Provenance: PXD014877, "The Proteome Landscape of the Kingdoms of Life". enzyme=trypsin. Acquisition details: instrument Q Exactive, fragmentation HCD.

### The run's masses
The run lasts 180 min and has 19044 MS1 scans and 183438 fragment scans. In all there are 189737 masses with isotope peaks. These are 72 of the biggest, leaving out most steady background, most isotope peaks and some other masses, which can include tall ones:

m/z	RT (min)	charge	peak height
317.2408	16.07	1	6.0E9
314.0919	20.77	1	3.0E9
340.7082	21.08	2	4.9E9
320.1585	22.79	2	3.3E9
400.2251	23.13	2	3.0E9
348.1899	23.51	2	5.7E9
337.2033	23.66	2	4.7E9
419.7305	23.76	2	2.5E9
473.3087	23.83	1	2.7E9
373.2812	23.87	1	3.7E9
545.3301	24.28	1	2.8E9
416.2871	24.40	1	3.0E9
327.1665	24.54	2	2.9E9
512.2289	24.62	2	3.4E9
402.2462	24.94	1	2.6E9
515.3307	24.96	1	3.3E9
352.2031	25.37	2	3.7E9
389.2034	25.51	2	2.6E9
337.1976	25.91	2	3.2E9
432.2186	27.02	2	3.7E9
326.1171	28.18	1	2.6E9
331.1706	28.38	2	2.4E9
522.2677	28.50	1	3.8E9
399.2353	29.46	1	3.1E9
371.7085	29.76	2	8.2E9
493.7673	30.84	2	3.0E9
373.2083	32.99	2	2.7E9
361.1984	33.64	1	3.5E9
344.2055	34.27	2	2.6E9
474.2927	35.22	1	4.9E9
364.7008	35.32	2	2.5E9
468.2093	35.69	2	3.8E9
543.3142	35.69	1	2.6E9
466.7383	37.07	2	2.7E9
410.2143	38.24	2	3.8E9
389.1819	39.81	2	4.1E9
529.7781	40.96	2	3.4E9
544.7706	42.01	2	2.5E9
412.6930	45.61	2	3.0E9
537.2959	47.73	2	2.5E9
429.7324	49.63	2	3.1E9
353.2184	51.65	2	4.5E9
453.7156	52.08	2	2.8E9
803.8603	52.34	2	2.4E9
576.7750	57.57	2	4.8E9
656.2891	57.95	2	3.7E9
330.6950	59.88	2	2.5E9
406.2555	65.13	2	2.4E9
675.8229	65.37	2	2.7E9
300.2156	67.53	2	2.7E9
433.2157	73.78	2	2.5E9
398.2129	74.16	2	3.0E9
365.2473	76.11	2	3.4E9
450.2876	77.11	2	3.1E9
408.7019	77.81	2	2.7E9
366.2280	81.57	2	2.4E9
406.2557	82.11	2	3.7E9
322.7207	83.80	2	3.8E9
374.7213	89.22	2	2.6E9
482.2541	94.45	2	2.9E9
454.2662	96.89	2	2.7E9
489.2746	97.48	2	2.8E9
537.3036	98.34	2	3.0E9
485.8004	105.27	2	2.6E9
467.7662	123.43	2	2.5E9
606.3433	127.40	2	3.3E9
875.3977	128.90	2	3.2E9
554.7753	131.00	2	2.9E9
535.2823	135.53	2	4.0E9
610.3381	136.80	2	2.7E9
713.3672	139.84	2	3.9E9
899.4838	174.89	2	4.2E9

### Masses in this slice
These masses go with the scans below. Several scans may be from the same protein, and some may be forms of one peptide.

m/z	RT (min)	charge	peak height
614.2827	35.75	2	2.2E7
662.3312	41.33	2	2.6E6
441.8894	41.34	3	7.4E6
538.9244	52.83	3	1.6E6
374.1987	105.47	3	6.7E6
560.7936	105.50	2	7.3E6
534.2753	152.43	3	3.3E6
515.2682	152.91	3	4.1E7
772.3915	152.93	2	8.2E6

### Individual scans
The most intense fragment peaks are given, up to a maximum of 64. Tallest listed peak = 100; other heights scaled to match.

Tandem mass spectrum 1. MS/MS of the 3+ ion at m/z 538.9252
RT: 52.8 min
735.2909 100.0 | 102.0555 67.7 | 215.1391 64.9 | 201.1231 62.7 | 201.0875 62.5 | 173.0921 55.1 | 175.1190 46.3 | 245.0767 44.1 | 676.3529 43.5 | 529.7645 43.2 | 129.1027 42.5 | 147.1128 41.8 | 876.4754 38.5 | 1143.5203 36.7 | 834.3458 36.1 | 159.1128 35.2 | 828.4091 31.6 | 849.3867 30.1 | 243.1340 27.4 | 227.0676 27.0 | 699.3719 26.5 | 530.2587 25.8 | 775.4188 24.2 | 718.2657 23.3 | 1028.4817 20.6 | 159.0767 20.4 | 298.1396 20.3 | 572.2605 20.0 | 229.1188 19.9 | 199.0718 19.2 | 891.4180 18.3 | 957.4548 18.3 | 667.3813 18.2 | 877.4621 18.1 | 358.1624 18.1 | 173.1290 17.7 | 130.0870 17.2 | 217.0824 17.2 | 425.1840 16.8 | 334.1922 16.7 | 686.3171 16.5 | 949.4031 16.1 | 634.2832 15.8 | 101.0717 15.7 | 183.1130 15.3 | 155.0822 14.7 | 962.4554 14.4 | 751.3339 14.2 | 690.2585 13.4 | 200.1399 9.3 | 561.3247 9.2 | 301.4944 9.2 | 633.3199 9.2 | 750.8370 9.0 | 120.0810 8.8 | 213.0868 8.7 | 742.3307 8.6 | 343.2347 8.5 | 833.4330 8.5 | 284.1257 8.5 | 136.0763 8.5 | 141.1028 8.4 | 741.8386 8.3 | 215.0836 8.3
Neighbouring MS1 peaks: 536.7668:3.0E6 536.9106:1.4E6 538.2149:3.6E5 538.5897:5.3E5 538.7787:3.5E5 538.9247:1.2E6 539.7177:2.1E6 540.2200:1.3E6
Interpretation: IEDIDAEESSSYKK picked at isotope +1, probability 99%
Source protein: Probable RNA-binding protein 19 (RBM19, A0A8V0X7Q9)
Fragment assignments: 102.0555: E immonium | 215.1391: a2 | 129.1027: y1-H2O | 147.1128: y1 | 1143.5203: y10 | 828.4091: y7 | 243.1340: b2 | 699.3719: y6 | 1028.4817: y9 | 572.2605: y10++ | 957.4548: y8 | 358.1624: b3 | 130.0870: y1-NH3 | 686.3171: y12++ | 751.3339: y13++ iso1 | 750.8370: y13++ | 742.3307: y13-NH3++ | 136.0763: Y immonium | 741.8386: y13-H2O++

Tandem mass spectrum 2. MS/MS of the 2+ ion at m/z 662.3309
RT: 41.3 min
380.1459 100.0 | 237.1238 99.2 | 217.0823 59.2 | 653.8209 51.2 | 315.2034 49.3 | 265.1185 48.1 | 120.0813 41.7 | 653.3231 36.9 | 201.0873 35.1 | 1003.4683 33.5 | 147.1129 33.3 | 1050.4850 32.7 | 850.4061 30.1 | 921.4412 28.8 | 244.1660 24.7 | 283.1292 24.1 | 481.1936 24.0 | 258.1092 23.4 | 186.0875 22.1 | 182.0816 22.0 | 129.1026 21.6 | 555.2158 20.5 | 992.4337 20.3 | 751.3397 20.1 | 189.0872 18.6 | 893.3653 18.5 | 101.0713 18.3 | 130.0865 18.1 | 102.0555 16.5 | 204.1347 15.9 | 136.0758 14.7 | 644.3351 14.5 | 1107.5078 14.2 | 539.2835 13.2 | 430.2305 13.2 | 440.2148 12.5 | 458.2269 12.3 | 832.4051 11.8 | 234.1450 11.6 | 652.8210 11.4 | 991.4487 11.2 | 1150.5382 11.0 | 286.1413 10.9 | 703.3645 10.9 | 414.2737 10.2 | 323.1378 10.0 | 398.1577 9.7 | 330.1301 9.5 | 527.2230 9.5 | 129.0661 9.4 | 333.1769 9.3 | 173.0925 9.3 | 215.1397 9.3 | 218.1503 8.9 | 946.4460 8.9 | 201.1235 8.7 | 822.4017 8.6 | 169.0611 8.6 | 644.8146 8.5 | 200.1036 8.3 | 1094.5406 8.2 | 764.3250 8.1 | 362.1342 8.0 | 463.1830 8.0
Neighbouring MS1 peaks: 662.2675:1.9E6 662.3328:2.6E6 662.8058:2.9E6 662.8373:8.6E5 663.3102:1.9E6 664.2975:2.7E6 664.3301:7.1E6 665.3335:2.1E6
Interpretation: QTEEGHVEVPAK, probability 90%
Source protein: BCLAF1 and THRAP3 family member 3 (CXorf23, F1NKX9)
Fragment assignments: 653.8209: parent-NH3++ | 315.2034: y3 | 653.3231: parent-H2O++ | 147.1129: y1 | 129.1026: y1-H2O | 992.4337: b9-NH3 | 893.3653: b8-NH3 | 101.0713: a1 | 130.0865: y1-NH3 | 102.0555: E immonium | 991.4487: b9-H2O | 414.2737: y4 | 218.1503: y2 | 201.1235: y2-NH3 | 1094.5406: y10 | 764.3250: b7-NH3

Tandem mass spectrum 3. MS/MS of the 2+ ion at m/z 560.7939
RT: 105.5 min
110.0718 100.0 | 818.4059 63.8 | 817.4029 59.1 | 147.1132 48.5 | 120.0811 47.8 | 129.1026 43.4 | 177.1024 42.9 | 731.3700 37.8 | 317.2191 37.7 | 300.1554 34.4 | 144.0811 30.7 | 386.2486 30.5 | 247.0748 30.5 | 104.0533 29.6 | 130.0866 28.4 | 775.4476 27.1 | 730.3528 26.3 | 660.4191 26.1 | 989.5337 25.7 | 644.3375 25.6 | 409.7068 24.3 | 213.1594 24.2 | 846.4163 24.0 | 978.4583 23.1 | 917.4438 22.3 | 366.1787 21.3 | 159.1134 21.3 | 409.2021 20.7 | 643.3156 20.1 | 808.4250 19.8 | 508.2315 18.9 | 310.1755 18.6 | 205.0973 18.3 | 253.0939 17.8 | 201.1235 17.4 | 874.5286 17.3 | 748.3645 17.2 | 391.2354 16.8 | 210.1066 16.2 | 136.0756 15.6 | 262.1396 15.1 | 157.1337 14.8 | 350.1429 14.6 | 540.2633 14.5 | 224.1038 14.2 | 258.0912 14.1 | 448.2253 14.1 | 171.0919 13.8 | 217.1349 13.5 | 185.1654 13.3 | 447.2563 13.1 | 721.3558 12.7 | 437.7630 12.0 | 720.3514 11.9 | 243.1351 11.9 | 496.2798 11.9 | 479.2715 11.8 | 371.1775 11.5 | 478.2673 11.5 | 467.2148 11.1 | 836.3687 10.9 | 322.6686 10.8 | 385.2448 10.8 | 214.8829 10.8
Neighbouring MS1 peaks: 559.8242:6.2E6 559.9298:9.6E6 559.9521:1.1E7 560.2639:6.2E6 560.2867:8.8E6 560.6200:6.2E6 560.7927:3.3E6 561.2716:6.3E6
Interpretation: MDVDLRPFK, probability 99%
Source protein: BCLAF1 and THRAP3 family member 3 (CXorf23, F1NKX9)
Fragment assignments: 147.1132: y1 | 120.0811: F immonium | 129.1026: y1-H2O | 247.0748: b2 | 104.0533: M immonium | 130.0866: y1-NH3 | 775.4476: y6 | 730.3528: b6 | 660.4191: y5 | 989.5337: y8 | 391.2354: y3 | 437.7630: y7++

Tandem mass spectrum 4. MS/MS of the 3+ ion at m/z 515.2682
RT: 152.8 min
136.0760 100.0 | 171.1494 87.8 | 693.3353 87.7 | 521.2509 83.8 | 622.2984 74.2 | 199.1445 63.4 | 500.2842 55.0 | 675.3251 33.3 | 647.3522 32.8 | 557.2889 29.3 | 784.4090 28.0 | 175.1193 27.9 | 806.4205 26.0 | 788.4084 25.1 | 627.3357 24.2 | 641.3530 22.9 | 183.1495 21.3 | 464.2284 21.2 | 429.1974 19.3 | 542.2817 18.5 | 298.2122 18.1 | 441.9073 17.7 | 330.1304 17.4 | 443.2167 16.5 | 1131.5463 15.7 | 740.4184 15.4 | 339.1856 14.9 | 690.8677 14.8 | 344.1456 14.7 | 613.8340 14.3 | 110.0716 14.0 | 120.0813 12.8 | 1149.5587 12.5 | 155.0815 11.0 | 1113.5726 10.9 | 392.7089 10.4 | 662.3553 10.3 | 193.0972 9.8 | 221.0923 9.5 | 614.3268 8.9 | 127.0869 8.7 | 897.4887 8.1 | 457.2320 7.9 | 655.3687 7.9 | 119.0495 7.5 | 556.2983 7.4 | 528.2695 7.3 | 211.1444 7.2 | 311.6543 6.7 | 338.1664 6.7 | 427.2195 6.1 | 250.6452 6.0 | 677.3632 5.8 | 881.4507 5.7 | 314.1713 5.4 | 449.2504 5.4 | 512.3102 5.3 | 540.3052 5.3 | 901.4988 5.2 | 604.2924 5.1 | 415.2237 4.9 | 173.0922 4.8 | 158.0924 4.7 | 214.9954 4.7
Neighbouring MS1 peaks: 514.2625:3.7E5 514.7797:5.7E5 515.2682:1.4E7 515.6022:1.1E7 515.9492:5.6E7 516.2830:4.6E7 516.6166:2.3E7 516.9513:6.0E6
Interpretation: YGPLSEIHFPIDR, probability 99%
Source protein: Probable RNA-binding protein 19 (RBM19, A0A8V0X7Q9)
Fragment assignments: 136.0760: Y immonium | 500.2842: y4 | 647.3522: y5 | 557.2889: y9++ | 784.4090: y6 | 175.1193: y1 | 441.9073: y11+++ | 690.8677: y12++ | 613.8340: y10++ | 110.0716: H immonium | 120.0813: F immonium | 1113.5726: y9 | 392.7089: y6++ | 662.3553: y11++ | 193.0972: a2 | 221.0923: b2 | 897.4887: y7 | 427.2195: int(PLSE) | 250.6452: y4++ | 677.3632: int(PLSEIH) | 449.2504: y7++ | 540.3052: int(PLSEI) | 158.0924: y1-NH3

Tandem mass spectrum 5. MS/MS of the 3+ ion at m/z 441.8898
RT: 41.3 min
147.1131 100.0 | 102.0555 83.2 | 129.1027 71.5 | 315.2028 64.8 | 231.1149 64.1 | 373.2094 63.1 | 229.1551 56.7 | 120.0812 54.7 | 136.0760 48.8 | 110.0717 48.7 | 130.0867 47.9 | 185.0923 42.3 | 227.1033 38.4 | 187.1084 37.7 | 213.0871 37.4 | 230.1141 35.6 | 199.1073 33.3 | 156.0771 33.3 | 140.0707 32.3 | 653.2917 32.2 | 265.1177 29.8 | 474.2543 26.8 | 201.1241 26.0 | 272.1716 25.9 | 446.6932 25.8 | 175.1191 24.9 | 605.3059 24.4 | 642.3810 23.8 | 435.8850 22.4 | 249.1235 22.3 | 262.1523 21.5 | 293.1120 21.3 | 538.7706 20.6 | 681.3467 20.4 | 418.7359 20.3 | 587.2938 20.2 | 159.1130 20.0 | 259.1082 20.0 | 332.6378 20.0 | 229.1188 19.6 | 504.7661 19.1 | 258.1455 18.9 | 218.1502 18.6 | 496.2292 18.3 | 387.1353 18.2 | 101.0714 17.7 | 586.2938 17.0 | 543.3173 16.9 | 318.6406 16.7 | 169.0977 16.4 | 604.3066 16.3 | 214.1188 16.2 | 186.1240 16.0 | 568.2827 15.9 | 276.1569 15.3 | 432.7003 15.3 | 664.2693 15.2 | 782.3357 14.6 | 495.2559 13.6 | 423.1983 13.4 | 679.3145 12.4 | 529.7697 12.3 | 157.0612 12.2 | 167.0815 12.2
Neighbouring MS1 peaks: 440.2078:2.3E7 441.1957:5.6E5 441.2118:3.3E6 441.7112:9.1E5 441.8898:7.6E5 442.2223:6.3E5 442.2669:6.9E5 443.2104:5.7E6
Same neutral mass as scan 2, in a different charge state and at about the same time. The peaks in common include that scan's y1, y2 and y3.
Interpretation: QTEEGHVEVPAK, probability 99%
Source protein: BCLAF1 and THRAP3 family member 3 (CXorf23, F1NKX9)
Fragment assignments: 147.1131: y1 | 102.0555: E immonium | 129.1027: y1-H2O | 315.2028: y3 | 110.0717: H immonium | 130.0867: y1-NH3 | 213.0871: b2-NH3 | 230.1141: b2 | 474.2543: y9-H2O++ | 201.1241: y2-NH3 | 446.6932: b8-H2O++ | 642.3810: y6 | 435.8850: parent-H2O+++ | 538.7706: y10-H2O++ | 418.7359: y8++ | 332.6378: b6-H2O++ | 218.1502: y2 | 496.2292: b9-H2O++ | 101.0714: a1 | 543.3173: y5 | 664.2693: b6-H2O | 423.1983: int(EGHV)

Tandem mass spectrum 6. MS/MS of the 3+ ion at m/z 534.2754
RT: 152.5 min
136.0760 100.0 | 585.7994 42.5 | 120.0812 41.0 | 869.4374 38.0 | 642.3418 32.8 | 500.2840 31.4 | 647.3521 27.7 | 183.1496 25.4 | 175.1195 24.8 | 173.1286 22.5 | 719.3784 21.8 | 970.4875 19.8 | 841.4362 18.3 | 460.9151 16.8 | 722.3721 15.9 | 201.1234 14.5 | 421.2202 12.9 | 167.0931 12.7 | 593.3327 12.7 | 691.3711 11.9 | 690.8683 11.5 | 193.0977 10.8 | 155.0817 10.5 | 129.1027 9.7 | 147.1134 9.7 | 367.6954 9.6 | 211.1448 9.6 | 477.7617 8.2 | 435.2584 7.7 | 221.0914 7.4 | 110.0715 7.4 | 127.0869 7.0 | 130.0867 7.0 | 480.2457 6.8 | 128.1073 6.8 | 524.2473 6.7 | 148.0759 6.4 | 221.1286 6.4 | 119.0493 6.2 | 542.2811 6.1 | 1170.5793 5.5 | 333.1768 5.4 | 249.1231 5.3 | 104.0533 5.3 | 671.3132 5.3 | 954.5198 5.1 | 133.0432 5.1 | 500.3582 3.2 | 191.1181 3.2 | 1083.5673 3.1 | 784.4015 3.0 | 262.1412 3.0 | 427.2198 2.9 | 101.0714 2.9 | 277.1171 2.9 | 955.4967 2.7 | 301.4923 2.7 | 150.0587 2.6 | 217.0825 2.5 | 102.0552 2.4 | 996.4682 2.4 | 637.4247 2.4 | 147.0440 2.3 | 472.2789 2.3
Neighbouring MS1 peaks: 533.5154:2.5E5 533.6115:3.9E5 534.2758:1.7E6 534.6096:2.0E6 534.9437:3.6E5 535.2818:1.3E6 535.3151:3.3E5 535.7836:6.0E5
Relative to scan 4, the neutral mass is about 57.02 Da heavier. Shared peaks include scan 4's b2, y1, y4 and y5. Shifted by that mass, divided by the ion's charge: scan 4's y6 to 841.4362, y6++ to 421.2202, y7 to 954.5198, y7++ to 477.7617, y9++ to 585.7994.
Interpretation: YGPLSEIH[Carbamidomethyl]FPIDR, probability 90%
Source protein: Probable RNA-binding protein 19 (RBM19, A0A8V0X7Q9)
Fragment assignments: 136.0760: Y immonium | 585.7994: y9++ | 120.0812: F immonium | 642.3418: y10++ | 500.2840: y4 | 647.3521: y5 | 183.1496: int(PL-CO) | 175.1195: y1 | 173.1286: int(LS-CO) | 719.3784: y12++ | 841.4362: y6 | 460.9151: y11+++ | 201.1234: int(LS) | 421.2202: y6++ | 691.3711: y11++ iso1 | 690.8683: y11++ | 193.0977: a2 | 155.0817: int(GP) | 211.1448: int(PL) | 477.7617: y7++ | 221.0914: b2 | 110.0715: H immonium | 127.0869: int(GP-CO) | 524.2473: int(SEIH[Carbamidomethyl]) | 542.2811: y8++ | 954.5198: y7 | 1083.5673: y8 | 427.2198: int(PLSE) | 217.0825: int(SE) | 102.0552: E immonium

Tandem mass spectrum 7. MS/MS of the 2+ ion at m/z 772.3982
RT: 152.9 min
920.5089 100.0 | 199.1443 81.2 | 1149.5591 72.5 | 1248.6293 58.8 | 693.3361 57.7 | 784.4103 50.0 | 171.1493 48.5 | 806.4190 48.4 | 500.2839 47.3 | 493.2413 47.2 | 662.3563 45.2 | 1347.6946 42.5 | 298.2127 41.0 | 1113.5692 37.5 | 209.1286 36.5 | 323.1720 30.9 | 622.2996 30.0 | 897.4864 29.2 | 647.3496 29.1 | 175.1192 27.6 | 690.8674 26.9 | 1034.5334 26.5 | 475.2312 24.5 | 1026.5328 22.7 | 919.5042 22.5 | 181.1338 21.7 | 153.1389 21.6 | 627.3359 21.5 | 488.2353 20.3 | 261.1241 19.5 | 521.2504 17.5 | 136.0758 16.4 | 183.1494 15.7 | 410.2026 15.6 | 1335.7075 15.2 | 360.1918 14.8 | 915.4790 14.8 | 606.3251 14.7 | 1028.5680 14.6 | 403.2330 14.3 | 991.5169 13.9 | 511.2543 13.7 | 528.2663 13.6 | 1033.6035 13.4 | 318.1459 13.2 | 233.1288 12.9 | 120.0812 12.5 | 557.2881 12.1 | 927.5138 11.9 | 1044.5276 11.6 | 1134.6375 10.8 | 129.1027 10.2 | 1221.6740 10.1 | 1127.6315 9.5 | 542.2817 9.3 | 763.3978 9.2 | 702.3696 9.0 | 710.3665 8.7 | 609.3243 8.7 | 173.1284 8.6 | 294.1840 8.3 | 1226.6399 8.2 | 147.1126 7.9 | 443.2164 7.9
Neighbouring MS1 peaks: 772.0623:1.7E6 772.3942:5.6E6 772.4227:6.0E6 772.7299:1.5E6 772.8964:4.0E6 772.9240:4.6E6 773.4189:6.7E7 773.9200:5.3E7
The same neutral mass as scan 4, at another charge and at about the same time. Recurring here: that scan's y4, y5, y6, y7, y9, y9++, y11++ and y12++.
Interpretation: YGPLSEIHFPIDR, probability 99%
Source protein: Probable RNA-binding protein 19 (RBM19, A0A8V0X7Q9)
Fragment assignments: 784.4103: y6 | 500.2839: y4 | 662.3563: y11++ | 1113.5692: y9 | 897.4864: y7 | 647.3496: y5 | 175.1192: y1 | 690.8674: y12++ | 1026.5328: y8 | 136.0758: Y immonium | 403.2330: y3 | 318.1459: b3 | 120.0812: F immonium | 557.2881: y9++ | 1044.5276: b9 | 763.3978: parent-H2O++ | 1226.6399: y10

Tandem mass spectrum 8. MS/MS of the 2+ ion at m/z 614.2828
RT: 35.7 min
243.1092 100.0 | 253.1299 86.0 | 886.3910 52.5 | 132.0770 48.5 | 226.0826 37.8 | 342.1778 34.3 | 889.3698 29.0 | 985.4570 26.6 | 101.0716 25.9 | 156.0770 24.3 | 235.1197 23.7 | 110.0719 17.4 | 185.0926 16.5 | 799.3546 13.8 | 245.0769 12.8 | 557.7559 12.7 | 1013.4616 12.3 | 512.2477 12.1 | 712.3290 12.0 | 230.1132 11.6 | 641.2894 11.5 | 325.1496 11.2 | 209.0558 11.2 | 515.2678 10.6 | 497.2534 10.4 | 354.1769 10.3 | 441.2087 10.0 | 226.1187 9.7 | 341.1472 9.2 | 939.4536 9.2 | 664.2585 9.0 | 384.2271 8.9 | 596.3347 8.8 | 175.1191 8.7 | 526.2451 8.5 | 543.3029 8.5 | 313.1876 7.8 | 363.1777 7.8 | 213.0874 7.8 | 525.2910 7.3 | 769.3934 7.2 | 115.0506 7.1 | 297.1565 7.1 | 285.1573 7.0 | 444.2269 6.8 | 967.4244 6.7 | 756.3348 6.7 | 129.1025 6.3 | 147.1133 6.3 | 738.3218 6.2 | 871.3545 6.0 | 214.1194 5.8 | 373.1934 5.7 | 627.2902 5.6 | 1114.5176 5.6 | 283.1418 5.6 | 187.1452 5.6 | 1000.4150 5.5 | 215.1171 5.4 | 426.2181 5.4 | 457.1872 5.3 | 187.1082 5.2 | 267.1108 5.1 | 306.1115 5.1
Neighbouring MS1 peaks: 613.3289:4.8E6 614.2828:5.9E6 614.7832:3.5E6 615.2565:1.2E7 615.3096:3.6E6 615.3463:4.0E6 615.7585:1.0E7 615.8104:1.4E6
Interpretation: NQVSSAEASTPH, probability 99%
Source protein: Probable RNA-binding protein 19 (RBM19, A0A8V0X7Q9)
Fragment assignments: 243.1092: b2 | 253.1299: y2 | 886.3910: y9 | 226.0826: b2-NH3 | 342.1778: b3 | 985.4570: y10 | 101.0716: Q immonium | 156.0770: y1 | 235.1197: y2-H2O | 110.0719: H immonium | 799.3546: y8 | 512.2477: y5 | 712.3290: y7 | 641.2894: y6 | 325.1496: b3-NH3 | 354.1769: y3 | 441.2087: y4 | 215.1171: a2 | 187.1082: int(VS)

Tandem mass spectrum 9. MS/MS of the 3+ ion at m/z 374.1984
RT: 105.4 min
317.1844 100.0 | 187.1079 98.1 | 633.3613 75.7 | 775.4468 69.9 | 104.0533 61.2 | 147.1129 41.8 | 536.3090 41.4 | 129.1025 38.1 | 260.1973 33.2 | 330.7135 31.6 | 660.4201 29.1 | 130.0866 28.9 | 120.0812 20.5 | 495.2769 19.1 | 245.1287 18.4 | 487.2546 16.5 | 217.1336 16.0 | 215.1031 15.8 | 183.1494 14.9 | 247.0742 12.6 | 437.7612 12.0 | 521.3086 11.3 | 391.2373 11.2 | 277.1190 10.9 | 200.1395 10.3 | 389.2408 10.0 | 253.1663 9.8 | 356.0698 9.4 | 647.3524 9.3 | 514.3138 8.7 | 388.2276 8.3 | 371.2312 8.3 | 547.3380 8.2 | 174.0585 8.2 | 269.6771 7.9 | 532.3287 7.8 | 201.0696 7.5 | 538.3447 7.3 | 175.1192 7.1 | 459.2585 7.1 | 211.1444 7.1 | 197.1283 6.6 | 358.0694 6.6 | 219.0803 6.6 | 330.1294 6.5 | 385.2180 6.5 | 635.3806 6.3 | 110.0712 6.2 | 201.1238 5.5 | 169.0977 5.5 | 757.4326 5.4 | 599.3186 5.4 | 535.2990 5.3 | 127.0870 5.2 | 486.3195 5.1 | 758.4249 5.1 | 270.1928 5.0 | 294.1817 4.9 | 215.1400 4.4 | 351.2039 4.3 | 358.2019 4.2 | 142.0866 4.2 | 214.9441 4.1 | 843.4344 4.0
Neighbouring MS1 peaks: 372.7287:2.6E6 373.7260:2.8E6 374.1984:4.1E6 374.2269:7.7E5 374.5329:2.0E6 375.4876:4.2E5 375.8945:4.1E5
Same neutral mass as scan 3, at another charge and at about the same time. Shared peaks include that scan's b2, y1, y3, y5, y6 and y7++.
Interpretation: MDVDLRPFK, probability 99%
Source protein: BCLAF1 and THRAP3 family member 3 (CXorf23, F1NKX9)
Fragment assignments: 775.4468: y6 | 104.0533: M immonium | 147.1129: y1 | 129.1025: y1-H2O | 330.7135: y5++ | 660.4201: y5 | 130.0866: y1-NH3 | 120.0812: F immonium | 495.2769: y8++ | 247.0742: b2 | 437.7612: y7++ | 391.2373: y3 | 514.3138: int(LRPF) | 388.2276: y6++ | 547.3380: y4 | 219.0803: a2 | 330.1294: int(DVD) | 385.2180: int(DLR) | 757.4326: y6-H2O | 758.4249: y6-NH3 | 294.1817: y2

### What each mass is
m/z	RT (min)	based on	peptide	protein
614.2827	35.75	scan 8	NQVSSAEASTPH	RBM19
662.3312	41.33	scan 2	QTEEGHVEVPAK	CXorf23
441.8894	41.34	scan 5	QTEEGHVEVPAK	CXorf23
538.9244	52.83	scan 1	IEDIDAEESSSYKK picked at isotope +1	RBM19
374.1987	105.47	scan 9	MDVDLRPFK	CXorf23
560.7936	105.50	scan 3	MDVDLRPFK	CXorf23
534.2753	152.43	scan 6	YGPLSEIH[Carbamidomethyl]FPIDR	RBM19
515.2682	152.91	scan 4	YGPLSEIHFPIDR	RBM19
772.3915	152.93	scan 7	YGPLSEIHFPIDR	RBM19

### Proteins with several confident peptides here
- Scans 1, 4, 6, 7 and 8: 3 peptides of Probable RNA-binding protein 19 (RBM19, A0A8V0X7Q9). These scans cover residues 296-307, 437-449 and 496-509 of its 956 residues.
- Scans 2, 3, 5 and 9: 2 peptides of BCLAF1 and THRAP3 family member 3 (CXorf23, F1NKX9). These scans cover residues 335-346 and 362-370 of its 717 residues.